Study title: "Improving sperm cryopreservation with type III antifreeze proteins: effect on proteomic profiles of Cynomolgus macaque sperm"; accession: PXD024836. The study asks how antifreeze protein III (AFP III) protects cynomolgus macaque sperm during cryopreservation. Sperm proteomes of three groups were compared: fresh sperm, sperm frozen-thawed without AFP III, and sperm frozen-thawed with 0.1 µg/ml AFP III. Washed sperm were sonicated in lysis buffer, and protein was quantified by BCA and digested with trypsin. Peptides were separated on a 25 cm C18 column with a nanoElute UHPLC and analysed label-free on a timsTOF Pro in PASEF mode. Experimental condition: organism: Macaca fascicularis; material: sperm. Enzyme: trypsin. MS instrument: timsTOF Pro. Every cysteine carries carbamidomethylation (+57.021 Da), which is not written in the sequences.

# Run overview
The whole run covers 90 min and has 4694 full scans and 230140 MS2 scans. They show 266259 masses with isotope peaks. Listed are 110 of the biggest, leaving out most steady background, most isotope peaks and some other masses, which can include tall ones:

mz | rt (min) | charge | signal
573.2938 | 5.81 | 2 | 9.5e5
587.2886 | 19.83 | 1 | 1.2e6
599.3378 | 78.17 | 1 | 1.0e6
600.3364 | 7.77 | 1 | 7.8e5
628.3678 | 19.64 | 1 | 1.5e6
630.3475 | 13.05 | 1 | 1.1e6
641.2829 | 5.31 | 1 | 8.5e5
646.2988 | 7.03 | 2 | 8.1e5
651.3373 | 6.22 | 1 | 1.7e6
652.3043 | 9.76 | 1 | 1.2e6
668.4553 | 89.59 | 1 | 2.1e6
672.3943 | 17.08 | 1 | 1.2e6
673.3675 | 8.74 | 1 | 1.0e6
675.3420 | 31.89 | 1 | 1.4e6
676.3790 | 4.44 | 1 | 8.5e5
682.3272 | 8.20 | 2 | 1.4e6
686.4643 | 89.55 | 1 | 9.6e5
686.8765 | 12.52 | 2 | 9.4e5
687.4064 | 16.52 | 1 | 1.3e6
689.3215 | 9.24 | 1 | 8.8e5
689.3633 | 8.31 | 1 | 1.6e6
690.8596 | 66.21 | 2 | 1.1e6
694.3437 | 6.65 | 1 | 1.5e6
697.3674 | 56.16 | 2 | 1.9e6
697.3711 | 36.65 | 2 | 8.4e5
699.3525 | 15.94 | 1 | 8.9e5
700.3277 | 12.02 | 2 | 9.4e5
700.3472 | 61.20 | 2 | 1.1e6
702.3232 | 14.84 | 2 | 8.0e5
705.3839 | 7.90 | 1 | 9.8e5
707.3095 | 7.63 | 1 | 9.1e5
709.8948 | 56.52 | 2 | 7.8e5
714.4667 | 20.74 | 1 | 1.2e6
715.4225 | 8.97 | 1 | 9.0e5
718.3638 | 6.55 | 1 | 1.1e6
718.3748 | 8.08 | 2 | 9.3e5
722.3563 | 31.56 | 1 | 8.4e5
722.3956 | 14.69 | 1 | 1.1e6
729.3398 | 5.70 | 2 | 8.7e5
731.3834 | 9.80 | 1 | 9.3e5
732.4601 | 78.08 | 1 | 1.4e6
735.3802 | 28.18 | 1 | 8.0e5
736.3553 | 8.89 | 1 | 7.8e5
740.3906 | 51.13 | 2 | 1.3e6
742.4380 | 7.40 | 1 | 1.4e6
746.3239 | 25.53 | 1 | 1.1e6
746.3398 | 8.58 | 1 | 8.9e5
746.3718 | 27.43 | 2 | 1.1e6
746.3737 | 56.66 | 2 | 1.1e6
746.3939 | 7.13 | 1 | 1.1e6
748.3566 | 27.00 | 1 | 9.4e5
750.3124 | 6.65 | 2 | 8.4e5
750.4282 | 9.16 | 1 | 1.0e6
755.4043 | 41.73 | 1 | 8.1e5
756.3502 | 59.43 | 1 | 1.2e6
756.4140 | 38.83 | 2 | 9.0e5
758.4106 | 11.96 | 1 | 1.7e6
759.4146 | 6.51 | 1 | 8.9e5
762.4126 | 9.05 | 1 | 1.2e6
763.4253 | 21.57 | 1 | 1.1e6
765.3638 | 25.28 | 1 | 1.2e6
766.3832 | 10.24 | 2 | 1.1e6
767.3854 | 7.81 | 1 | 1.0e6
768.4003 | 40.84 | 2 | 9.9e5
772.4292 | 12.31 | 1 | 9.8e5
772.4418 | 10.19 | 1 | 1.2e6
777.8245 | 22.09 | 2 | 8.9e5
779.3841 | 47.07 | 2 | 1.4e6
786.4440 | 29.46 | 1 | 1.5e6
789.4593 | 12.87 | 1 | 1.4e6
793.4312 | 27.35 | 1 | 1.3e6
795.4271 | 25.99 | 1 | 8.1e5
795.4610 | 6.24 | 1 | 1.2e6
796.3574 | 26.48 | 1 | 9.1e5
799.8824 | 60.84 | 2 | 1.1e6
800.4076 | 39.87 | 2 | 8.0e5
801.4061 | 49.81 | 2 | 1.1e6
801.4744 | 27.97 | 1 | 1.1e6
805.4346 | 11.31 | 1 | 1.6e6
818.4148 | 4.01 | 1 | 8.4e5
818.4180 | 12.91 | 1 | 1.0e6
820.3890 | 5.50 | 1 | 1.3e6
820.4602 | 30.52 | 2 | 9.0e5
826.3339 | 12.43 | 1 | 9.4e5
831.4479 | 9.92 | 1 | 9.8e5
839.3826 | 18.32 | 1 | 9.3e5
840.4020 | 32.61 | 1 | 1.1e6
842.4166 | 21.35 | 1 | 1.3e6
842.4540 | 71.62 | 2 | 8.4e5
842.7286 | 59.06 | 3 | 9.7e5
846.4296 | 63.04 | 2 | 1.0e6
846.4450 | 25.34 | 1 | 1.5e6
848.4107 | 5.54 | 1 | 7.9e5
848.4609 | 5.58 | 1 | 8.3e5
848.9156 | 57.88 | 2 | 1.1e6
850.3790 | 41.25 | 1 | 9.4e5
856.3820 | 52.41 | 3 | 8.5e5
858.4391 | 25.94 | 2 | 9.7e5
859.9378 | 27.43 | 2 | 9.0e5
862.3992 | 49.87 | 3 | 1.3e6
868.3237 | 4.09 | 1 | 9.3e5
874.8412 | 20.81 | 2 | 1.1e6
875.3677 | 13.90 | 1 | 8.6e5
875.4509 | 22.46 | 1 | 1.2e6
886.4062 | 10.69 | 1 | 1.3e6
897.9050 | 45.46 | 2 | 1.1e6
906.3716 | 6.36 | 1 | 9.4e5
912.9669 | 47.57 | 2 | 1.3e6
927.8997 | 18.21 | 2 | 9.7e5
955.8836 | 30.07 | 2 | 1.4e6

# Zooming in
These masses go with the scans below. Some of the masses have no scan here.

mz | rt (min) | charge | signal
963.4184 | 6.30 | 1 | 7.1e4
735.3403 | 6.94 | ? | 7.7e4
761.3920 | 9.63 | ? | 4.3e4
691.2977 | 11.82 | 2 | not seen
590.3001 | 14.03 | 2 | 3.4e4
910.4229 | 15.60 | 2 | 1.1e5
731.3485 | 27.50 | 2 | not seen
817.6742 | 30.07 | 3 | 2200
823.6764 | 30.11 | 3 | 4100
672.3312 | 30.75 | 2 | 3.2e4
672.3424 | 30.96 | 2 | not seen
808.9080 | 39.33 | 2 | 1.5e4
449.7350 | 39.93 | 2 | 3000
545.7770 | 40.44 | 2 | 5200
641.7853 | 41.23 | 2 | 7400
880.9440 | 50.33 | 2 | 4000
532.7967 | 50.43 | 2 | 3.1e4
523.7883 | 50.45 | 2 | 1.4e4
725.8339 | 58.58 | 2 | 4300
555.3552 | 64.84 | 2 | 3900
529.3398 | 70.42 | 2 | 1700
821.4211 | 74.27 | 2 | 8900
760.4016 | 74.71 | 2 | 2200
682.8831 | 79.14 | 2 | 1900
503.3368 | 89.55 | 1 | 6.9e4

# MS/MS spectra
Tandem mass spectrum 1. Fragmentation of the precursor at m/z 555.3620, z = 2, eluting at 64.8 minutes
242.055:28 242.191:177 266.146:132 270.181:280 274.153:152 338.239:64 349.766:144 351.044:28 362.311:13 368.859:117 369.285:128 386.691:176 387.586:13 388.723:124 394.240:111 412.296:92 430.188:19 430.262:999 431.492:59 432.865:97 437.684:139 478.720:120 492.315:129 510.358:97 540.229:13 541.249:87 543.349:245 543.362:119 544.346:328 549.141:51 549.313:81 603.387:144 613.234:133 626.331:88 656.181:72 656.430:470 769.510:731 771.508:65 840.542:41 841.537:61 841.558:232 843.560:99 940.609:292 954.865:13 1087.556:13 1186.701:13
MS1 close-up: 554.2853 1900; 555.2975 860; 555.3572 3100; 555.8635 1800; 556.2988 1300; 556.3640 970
Fragment matches: 430.262 (y4), 543.349 (y5 +I), 656.430 (y6 +L), 769.510 (y7 +L), 840.542 (y8 +A), 270.181 (b3 +GLV)
Match: GLVALLIPSVK - 0.99

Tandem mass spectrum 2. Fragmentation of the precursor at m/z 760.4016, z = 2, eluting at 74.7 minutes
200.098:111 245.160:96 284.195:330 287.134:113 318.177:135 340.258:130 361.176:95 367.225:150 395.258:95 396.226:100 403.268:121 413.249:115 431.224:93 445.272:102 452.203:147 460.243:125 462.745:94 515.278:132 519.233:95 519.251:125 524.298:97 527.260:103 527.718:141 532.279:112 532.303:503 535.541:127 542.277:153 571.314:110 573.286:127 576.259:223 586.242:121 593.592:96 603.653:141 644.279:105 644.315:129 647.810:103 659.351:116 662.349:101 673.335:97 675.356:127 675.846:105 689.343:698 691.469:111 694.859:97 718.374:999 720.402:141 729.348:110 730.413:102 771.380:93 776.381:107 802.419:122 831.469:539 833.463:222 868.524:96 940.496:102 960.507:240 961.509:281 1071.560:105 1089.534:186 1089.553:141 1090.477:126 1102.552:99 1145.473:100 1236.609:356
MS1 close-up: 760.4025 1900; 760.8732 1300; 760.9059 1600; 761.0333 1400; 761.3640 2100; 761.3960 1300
Fragment matches: 445.272 (y4), 532.303 (y5 +S), 718.374 (y6 +W), 831.469 (y7 +L), 960.507 (y8 +E), 1089.553 (y9 +E), 1236.609 (y10 +F), 675.356 (y11^2 +L), 284.195 (b3 +LGL), 689.343 (b6 +FEE), 802.419 (b7 +L), 515.278 (y5-NH3), 1071.560 (y9-H2O), 694.859 (y12-H2O^2), 413.249 (b4-H2O), 287.134 (SAQ internal), 318.177 (GLF internal), 961.509 (y8 13C)
Match: LGLFEELWSAQVK - 0.99

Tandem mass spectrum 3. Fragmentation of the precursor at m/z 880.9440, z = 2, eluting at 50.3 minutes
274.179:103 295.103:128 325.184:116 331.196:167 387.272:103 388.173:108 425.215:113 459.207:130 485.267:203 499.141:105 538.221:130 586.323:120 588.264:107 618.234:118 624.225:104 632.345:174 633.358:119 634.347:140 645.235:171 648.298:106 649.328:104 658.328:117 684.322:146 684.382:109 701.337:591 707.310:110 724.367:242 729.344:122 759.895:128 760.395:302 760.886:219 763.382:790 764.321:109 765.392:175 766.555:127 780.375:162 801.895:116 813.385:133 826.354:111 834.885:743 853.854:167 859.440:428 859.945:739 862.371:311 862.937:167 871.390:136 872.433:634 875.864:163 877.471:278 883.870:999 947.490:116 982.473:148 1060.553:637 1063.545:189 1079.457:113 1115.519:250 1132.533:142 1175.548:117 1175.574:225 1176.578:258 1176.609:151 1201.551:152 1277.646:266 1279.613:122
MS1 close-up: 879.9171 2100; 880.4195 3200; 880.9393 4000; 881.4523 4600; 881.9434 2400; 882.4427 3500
Fragment matches: 387.272 (y3 +IVR), 632.345 (y6 +GGM), 763.382 (y7 +M), 1060.553 (y10 +PSI), 1175.574 (y11 +D), 759.895 (y14^2 +IET), 485.267 (b4), 701.337 (b6 +TD), 859.440 (y8-NH3), 780.375 (b7-H2O), 872.433 (precursor-NH3^2), 459.207 (IETD internal), 1176.578 (y11 13C)
Match: LEIETDPSIMGGMIVR - 0.90

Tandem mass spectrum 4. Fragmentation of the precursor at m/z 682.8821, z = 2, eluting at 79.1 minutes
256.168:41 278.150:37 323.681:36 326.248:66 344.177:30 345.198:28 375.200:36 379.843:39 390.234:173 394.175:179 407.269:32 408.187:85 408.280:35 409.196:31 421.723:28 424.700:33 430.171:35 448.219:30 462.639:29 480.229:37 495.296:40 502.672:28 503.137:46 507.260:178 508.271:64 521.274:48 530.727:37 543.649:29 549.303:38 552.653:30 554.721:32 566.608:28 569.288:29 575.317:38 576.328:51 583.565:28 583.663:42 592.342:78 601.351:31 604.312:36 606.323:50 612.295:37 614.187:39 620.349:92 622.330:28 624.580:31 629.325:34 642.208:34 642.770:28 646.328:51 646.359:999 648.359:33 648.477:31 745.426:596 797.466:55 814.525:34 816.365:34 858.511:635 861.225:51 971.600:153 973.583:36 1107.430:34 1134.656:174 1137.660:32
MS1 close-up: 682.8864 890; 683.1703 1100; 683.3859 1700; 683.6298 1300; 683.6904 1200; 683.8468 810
Fragment matches: 549.303 (y4), 646.359 (y5 +P), 323.681 (y5^2), 745.426 (y6 +V), 858.511 (y7 +L), 971.600 (y8 +L), 1134.656 (y9 +Y), 394.175 (b3 +VMY), 507.260 (b4 +L), 620.349 (b5 +L), 629.325 (y5-NH3), 592.342 (a5), 375.200 (FLN internal), 390.234 (YLL internal), 521.274 (MYLL internal)
Match: VMYLLVPFLNR - 0.99

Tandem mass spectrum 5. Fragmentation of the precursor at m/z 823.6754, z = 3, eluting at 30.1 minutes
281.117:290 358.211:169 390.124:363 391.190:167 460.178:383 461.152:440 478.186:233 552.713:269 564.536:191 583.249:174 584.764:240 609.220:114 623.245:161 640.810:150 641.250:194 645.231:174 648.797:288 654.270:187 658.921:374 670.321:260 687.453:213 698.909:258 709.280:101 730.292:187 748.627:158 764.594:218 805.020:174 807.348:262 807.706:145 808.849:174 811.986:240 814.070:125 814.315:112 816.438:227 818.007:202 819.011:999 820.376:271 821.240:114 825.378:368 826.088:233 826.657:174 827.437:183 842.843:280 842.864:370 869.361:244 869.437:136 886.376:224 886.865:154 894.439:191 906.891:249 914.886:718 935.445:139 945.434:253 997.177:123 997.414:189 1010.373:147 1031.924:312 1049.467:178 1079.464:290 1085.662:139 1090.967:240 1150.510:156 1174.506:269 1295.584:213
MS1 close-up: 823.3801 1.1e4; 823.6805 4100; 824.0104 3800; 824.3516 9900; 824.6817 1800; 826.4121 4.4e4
Fragment matches: 1079.464 (y9), 1150.510 (y10 +A), 807.348 (y15^2), 842.864 (y16^2 +A), 886.376 (y17^2 +S), 914.886 (y18^2 +G), 1031.924 (y20^2 +AY), 478.186 (b4), 641.250 (b5 +Y), 390.124 (b3-NH3), 460.178 (b4-H2O), 461.152 (b4-NH3), 623.245 (b5-H2O), 818.007 (precursor-NH3^3)
Match: QYDAYGSAGFDSGASGSQHSYWK - 0.90

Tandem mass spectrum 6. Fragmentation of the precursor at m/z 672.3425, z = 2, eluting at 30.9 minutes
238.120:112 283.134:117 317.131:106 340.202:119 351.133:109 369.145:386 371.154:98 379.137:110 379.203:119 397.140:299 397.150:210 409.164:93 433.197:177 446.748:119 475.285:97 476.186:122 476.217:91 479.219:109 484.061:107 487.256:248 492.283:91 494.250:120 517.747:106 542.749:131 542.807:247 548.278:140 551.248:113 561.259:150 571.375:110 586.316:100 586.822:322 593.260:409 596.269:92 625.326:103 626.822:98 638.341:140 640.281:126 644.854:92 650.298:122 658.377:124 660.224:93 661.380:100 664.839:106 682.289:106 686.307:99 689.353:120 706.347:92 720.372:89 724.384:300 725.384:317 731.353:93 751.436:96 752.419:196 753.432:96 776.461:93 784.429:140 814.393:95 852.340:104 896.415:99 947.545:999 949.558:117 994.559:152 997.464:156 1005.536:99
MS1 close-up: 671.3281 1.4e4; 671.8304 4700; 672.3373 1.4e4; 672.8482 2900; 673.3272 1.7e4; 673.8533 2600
Fragment matches: 475.285 (y4), 638.341 (y5 +Y), 751.436 (y6 +L), 947.545 (y8 +PV), 542.807 (y9^2 +H), 586.316 (y10^2 +S), 397.150 (b4), 593.260 (b6 +PV), 706.347 (b7 +L), 997.464 (b9 +YQ), 542.749 (b10^2 +S), 379.137 (b4-H2O), 476.186 (b5-H2O), 369.145 (a4)
Match: GDSHPVLYQSLK - 0.99

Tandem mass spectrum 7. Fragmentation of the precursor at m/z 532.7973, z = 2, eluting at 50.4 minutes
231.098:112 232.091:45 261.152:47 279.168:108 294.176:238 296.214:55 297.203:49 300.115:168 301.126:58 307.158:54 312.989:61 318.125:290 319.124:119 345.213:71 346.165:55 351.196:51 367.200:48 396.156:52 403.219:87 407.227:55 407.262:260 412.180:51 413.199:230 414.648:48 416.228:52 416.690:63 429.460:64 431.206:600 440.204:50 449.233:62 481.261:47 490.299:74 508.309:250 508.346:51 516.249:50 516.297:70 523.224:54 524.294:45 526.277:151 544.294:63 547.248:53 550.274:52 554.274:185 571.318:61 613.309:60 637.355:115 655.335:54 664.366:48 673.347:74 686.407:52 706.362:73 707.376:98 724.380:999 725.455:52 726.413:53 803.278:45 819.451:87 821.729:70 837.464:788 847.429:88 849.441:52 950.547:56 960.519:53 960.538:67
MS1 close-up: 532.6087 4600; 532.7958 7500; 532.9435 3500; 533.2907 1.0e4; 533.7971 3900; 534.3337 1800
Fragment matches: 294.176 (y2 +FK), 407.262 (y3 +I), 508.309 (y4 +T), 637.355 (y5 +E), 724.380 (y6 +S), 837.464 (y7 +L), 950.547 (y8 +L), 490.299 (y4-H2O), 819.451 (y7-H2O), 300.115 (SET-H2O internal), 318.125 (SET internal), 431.206 (LSET internal)
Match: NLLSETIFK - 0.99

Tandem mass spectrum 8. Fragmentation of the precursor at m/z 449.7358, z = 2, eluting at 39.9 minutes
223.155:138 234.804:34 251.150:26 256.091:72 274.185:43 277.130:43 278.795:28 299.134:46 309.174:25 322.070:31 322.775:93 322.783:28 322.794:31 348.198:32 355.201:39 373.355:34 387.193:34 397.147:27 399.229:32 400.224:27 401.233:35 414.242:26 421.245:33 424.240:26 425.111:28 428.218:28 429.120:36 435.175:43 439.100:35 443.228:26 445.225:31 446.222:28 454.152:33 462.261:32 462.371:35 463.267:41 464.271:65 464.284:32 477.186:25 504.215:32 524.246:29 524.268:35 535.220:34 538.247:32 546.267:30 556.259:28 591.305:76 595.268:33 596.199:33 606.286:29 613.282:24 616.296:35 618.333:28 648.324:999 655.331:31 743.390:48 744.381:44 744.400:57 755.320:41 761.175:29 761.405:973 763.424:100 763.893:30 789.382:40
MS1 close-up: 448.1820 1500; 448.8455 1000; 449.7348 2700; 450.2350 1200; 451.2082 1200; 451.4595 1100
Fragment matches: 274.185 (y2 +VR), 462.261 (y4 +ST), 591.305 (y5 +E), 648.324 (y6 +G), 761.405 (y7 +L), 251.150 (b2 +HL), 524.246 (b5 +GES), 743.390 (y7-H2O), 744.381 (y7-NH3), 223.155 (a2)
Match: HLGESTVR - 0.99

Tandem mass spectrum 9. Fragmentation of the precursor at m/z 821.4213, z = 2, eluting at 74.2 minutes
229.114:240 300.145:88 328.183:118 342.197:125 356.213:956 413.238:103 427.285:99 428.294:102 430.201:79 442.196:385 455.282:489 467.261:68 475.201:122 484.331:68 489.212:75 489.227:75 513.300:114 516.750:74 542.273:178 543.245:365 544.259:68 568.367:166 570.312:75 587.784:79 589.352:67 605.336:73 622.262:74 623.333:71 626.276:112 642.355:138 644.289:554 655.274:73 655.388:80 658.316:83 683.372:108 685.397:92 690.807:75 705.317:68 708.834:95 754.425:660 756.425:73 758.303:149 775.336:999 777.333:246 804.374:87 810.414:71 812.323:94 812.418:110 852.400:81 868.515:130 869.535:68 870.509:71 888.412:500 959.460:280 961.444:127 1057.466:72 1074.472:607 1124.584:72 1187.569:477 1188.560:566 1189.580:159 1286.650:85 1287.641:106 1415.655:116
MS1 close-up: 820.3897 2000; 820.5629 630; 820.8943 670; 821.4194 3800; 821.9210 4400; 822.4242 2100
Fragment matches: 442.196 (y4), 543.245 (y5 +T), 644.289 (y6 +T), 775.336 (y7 +M), 888.412 (y8 +I), 959.460 (y9 +A), 1074.472 (y10 +D), 1187.569 (y11 +I), 1286.650 (y12 +V), 1415.655 (y13 +E), 356.213 (b3 +IIE), 455.282 (b4 +V), 568.367 (b5 +I), 754.425 (b7 +DA), 626.276 (y6-H2O), 758.303 (y7-NH3), 1057.466 (y10-NH3), 427.285 (a4), 812.418 (precursor-H2O^2), 229.114 (EV internal), 328.183 (VID internal), 342.197 (IEV internal)
Match: IIEVIDAIMTTAQSH - 0.99

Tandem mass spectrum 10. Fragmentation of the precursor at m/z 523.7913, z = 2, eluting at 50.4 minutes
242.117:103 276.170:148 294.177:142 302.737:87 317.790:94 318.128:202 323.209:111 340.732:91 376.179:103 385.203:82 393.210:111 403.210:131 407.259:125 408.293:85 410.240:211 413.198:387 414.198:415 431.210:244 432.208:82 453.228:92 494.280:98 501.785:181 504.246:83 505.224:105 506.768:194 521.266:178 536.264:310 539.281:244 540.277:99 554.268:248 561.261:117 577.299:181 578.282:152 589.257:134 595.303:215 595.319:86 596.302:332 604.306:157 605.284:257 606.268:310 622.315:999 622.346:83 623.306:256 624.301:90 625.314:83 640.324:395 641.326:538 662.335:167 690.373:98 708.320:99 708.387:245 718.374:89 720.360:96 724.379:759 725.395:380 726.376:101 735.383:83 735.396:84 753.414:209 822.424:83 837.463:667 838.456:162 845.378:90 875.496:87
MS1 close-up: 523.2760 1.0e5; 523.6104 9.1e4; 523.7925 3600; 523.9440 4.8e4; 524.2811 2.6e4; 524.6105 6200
Fragment matches: no assignments
Match: no confident match

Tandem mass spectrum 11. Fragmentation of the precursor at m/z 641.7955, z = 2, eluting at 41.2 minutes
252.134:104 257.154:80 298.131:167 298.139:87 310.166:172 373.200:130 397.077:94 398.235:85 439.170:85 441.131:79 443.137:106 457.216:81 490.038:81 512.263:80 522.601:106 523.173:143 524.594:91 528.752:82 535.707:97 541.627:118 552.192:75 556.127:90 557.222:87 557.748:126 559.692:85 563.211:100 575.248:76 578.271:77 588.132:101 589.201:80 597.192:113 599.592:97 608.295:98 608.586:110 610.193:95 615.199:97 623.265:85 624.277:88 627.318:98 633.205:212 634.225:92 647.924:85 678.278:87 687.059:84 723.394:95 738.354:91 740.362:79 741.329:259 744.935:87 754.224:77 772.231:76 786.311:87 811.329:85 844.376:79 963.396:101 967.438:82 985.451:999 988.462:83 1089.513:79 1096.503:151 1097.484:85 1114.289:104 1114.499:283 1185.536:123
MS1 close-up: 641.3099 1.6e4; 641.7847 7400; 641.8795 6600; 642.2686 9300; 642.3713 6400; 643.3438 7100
Fragment matches: 512.263 (y4), 741.329 (y6 +DN), 985.451 (y8 +PF), 1114.499 (y9 +E), 557.748 (y9^2), 1185.536 (y10 +A), 298.139 (b3 +PAE), 608.295 (y5-H2O), 967.438 (y8-H2O), 1096.503 (y9-H2O), 1097.484 (y9-NH3)
Match: PAEPFDNTTYK - 0.99

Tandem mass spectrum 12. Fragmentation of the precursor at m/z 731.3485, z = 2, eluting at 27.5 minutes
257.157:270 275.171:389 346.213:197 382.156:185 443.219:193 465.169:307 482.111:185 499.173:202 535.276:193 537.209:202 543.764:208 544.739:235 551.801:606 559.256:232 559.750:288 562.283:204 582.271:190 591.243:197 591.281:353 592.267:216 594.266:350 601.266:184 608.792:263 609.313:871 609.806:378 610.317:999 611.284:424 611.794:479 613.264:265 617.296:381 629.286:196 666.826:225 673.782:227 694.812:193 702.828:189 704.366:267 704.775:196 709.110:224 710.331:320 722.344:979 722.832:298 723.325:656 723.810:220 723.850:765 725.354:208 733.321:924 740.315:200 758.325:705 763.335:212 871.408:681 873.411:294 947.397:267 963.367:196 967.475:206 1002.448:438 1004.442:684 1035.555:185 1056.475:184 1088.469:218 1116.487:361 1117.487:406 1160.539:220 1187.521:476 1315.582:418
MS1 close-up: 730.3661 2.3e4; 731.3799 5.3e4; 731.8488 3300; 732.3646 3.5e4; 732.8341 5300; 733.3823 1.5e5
Fragment matches: 275.171 (y2 +QK), 591.281 (y5 +MNA), 704.366 (y6 +L), 551.801 (y9^2 +RIE), 609.313 (y10^2 +D), 666.826 (y11^2 +D), 629.286 (b5), 758.325 (b6 +E), 871.408 (b7 +L), 1002.448 (b8 +M), 1116.487 (b9 +N), 1187.521 (b10 +A), 594.266 (b10^2), 1315.582 (b11 +Q), 257.157 (y2-H2O), 443.219 (y4-NH3), 499.173 (b4-NH3), 740.315 (b6-H2O), 722.344 (precursor-H2O^2), 722.832 (precursor-NH3^2), 1117.487 (b9 13C)
Match: EDDRIELMNAQK - 0.99

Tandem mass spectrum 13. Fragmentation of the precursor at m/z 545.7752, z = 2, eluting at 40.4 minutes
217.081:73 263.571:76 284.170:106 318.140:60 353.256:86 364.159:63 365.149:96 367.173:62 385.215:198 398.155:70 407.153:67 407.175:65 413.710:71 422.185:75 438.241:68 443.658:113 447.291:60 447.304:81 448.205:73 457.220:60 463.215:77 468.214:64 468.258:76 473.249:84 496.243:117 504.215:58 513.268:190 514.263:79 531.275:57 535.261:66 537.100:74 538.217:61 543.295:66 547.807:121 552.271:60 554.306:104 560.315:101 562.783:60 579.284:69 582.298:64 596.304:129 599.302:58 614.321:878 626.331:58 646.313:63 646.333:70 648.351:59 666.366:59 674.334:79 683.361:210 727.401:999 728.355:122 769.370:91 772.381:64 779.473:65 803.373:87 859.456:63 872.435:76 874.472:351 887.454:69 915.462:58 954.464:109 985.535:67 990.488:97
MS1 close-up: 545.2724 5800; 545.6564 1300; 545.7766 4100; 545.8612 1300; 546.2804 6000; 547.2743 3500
Fragment matches: 284.170 (y2 +HK), 385.215 (y3 +T), 513.268 (y4 +Q), 614.321 (y5 +T), 727.401 (y6 +L), 874.472 (y7 +F), 217.081 (b2 +TD), 496.243 (y4-NH3), 596.304 (y5-H2O), 367.173 (QTH internal), 468.214 (TQTH internal)
Match: TDFLTQTHK - 0.99

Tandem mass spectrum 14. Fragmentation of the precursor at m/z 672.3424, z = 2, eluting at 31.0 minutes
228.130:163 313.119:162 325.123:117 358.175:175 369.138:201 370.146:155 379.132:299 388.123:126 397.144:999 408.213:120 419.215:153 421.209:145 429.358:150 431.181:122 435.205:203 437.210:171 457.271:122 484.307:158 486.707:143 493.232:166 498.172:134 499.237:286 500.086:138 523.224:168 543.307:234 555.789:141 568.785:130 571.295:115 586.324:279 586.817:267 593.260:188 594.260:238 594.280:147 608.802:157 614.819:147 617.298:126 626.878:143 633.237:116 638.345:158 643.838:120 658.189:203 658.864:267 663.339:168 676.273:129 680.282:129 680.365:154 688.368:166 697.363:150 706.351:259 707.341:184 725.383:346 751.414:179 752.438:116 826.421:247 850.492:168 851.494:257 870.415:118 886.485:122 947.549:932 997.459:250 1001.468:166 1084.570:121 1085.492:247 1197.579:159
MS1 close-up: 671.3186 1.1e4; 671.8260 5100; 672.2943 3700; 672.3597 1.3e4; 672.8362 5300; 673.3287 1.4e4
Same precursor as scan 6 and at about the same time. The peaks in common include that scan's b4, b6, b7, b9, y5, y8 and y10^2.
Fragment matches: 638.345 (y5), 751.414 (y6 +L), 850.492 (y7 +V), 947.549 (y8 +P), 586.324 (y10^2 +SH), 643.838 (y11^2 +D), 397.144 (b4), 593.260 (b6 +PV), 706.351 (b7 +L), 435.205 (b8^2 +Y), 997.459 (b9 +Q), 499.237 (b9^2), 1197.579 (b11 +SL), 457.271 (y4-H2O), 379.132 (b4-H2O), 663.339 (precursor-H2O^2)
Match: GDSHPVLYQSLK - 0.99

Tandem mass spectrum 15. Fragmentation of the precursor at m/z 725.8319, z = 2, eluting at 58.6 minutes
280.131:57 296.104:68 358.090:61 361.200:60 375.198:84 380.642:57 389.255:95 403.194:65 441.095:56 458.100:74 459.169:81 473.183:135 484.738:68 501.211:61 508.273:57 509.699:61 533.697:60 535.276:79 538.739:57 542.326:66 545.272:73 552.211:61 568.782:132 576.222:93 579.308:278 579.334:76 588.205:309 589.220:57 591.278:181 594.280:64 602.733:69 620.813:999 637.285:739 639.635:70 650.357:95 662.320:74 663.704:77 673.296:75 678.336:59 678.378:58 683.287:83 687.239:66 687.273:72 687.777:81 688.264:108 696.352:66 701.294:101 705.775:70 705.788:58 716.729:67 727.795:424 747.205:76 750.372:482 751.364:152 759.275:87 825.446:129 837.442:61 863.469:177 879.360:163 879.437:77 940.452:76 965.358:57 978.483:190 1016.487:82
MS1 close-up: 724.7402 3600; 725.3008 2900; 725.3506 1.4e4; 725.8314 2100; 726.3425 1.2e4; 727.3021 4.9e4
Fragment matches: 637.285 (y5), 750.372 (y6 +L), 863.469 (y7 +L), 978.483 (y8 +D), 473.183 (b4), 588.205 (b5 +D), 701.294 (b6 +L), 683.287 (b6-H2O), 673.296 (a6), 459.169 (DDID internal)
Match: EDDIDLLGEEFR - 0.90

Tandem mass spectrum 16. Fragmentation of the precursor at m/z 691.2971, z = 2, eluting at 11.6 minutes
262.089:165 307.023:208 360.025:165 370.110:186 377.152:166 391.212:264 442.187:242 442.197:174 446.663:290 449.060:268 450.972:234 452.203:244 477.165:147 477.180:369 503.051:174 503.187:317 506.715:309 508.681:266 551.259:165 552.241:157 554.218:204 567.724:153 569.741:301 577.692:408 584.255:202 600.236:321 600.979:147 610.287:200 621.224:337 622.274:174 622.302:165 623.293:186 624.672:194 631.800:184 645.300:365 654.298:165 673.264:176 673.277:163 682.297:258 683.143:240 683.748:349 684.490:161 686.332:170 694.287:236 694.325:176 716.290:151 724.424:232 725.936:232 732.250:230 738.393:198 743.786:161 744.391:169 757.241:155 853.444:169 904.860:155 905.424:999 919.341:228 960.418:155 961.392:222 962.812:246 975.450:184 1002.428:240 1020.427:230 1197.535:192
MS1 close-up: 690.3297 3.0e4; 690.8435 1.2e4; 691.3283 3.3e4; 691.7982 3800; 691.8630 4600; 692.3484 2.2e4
Fragment matches: 551.259 (y5), 622.302 (y6 +A), 905.424 (y8 +PW), 262.089 (b2 +TC), 477.180 (b4 +NT), 682.297 (precursor-H2O^2)
Match: TCNTPWAESSTK - 0.50 / anything else - 0.50

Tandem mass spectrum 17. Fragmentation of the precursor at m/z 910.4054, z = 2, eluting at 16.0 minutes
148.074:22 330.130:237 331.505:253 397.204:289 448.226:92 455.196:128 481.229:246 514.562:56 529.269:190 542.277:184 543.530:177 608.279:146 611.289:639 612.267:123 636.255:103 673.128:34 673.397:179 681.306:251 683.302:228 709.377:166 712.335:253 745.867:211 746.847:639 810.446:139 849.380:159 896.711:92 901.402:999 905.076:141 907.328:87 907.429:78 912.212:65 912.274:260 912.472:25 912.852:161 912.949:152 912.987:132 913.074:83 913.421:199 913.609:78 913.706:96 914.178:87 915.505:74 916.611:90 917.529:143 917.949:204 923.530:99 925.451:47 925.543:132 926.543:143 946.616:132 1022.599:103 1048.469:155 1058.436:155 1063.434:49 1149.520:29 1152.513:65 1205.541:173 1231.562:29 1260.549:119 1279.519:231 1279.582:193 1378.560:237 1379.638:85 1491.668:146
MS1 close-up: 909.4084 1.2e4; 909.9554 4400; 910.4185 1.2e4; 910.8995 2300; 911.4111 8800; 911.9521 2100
Fragment matches: no assignments
Match: no reliable match

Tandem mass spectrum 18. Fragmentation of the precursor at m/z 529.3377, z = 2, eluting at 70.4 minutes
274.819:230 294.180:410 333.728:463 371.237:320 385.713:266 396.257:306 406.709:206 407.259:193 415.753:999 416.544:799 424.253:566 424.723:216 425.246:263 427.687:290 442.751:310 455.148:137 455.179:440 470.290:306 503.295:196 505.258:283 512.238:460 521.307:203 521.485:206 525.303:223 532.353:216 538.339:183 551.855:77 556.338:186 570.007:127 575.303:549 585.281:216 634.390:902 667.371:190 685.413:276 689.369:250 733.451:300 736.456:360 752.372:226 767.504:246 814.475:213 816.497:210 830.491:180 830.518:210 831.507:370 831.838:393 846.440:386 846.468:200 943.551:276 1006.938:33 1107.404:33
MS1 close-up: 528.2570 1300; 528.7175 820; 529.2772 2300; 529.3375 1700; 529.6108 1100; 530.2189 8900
Fragment matches: 521.307 (y4), 634.390 (y5 +I), 733.451 (y6 +V), 830.518 (y7 +P), 415.753 (y7^2), 503.295 (y4-H2O), 407.259 (b4-NH3)
Match: VKPVIFVQK - 0.60 / anything else - 0.40

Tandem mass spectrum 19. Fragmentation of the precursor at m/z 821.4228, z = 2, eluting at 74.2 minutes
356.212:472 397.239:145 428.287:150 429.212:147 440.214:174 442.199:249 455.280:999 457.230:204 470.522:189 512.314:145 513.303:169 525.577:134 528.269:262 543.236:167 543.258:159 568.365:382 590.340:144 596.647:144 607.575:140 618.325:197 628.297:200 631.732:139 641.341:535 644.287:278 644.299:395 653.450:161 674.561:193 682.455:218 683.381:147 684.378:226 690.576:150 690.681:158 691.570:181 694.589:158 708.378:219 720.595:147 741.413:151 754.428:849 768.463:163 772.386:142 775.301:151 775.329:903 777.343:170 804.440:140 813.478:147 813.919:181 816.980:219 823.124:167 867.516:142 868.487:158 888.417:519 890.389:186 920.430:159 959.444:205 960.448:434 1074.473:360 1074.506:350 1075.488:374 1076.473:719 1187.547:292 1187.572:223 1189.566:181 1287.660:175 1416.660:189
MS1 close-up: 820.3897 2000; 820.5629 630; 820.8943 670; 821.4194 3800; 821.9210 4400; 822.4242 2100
The same precursor as scan 9 and at about the same time. Recurring here: that scan's y4, y5, y6, y7, y8, y9, y10 and y11.
Fragment matches: 442.199 (y4), 543.258 (y5 +T), 644.299 (y6 +T), 775.329 (y7 +M), 888.417 (y8 +I), 959.444 (y9 +A), 1074.473 (y10 +D), 1187.572 (y11 +I), 356.212 (b3 +IIE), 455.280 (b4 +V), 568.365 (b5 +I), 683.381 (b6 +D), 754.428 (b7 +A), 867.516 (b8 +I)
Match: IIEVIDAIMTTAQSH - 0.99

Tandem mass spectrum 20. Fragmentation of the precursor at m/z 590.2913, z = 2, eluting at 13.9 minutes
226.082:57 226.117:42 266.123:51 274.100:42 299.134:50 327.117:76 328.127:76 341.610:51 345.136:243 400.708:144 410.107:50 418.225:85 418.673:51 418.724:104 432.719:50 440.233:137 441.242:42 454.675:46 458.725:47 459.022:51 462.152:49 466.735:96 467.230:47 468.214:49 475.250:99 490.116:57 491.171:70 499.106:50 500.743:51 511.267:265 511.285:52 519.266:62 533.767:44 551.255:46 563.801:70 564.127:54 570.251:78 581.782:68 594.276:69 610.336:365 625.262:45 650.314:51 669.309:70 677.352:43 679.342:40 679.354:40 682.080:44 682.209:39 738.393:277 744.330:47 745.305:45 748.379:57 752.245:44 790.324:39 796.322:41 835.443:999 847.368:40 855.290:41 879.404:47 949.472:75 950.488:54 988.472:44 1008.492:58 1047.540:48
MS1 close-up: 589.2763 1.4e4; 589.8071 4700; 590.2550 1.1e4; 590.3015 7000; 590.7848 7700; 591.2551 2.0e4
Fragment matches: 440.233 (y3 +QHR), 511.267 (y4 +A), 610.336 (y5 +V), 738.393 (y6 +Q), 835.443 (y7 +P), 418.225 (y7^2), 475.250 (y8^2 +N), 345.136 (b3 +TEN), 570.251 (b5 +PQ), 669.309 (b6 +V), 466.735 (y8-NH3^2), 581.782 (precursor-NH3^2), 226.117 (PQ internal), 266.123 (QH internal)
Match: TENPQVAQHR - 0.99

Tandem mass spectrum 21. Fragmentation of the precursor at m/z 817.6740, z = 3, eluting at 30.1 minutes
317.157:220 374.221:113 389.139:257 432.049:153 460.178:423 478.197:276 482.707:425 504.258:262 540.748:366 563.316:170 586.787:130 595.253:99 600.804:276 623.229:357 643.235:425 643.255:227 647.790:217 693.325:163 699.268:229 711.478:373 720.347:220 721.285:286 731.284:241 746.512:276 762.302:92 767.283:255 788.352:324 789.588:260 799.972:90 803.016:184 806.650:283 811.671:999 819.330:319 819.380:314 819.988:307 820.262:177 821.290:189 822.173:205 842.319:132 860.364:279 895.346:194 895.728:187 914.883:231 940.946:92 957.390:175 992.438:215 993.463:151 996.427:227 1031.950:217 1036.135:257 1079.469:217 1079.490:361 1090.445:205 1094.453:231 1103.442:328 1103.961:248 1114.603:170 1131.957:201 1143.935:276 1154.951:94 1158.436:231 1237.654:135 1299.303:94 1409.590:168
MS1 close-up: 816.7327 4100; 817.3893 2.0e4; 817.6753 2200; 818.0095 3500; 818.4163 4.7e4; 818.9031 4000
Fragment matches: 720.347 (y5), 992.438 (y8 +GSQ), 1079.490 (y9 +S), 647.790 (y12^2 +SGA), 1409.590 (y13 +D), 914.883 (y18^2), 996.427 (y19^2 +Y), 1031.950 (y20^2 +A), 389.139 (b3 +QYD(-18.01)), 460.178 (b4 +A), 623.229 (b5 +Y), 767.283 (b7 +GS), 895.346 (b9 +AG), 821.290 (b8-NH3), 1143.935 (b22-H2O^2), 811.671 (precursor-H2O^3)
Match: QYD(-18.01)AYGSAGFDSGASGSQHSYWK - 0.35 / anything else - 0.65

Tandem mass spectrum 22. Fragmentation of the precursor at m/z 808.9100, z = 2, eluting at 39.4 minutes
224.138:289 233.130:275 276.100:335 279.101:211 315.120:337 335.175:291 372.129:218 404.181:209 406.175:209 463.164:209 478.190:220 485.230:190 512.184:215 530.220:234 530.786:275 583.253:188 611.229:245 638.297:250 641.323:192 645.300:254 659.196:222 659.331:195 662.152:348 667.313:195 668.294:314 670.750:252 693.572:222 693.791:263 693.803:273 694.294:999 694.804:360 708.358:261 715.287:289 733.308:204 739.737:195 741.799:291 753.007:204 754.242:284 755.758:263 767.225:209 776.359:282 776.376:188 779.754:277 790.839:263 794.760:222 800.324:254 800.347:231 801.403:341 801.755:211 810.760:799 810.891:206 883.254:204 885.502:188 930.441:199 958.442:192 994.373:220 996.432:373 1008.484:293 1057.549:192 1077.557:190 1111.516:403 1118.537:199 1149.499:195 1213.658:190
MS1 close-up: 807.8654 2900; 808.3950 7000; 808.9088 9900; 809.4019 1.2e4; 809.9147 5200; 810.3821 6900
Fragment matches: 645.300 (y5), 1057.549 (y9), 1213.658 (y11 +VG), 404.181 (b5), 659.331 (b8 +VGV), 885.502 (b10 +LI), 485.230 (b6-H2O), 641.323 (b8-H2O)
Match: SGSTAVGVLISPQHTY - 0.45 / anything else - 0.55

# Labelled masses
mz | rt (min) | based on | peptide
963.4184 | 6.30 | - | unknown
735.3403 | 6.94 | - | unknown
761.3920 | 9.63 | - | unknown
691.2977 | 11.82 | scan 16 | TCNTPWAESSTK (uncertain)
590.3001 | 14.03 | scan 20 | TENPQVAQHR
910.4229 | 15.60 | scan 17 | unknown
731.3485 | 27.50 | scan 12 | EDDRIELMNAQK
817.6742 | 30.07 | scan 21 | QYD(-18.01)AYGSAGFDSGASGSQHSYWK (only a guess)
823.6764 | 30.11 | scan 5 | QYDAYGSAGFDSGASGSQHSYWK
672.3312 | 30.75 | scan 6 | GDSHPVLYQSLK
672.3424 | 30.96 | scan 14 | GDSHPVLYQSLK
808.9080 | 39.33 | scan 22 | SGSTAVGVLISPQHTY (only a guess)
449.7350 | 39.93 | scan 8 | HLGESTVR
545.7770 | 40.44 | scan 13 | TDFLTQTHK
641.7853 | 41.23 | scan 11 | PAEPFDNTTYK
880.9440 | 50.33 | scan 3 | LEIETDPSIMGGMIVR
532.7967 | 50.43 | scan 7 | NLLSETIFK
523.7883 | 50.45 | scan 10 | unknown
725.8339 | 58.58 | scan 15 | EDDIDLLGEEFR
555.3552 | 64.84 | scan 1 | GLVALLIPSVK
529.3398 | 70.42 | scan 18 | VKPVIFVQK (uncertain)
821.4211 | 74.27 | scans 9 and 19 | IIEVIDAIMTTAQSH
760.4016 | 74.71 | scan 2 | LGLFEELWSAQVK
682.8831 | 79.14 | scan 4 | VMYLLVPFLNR
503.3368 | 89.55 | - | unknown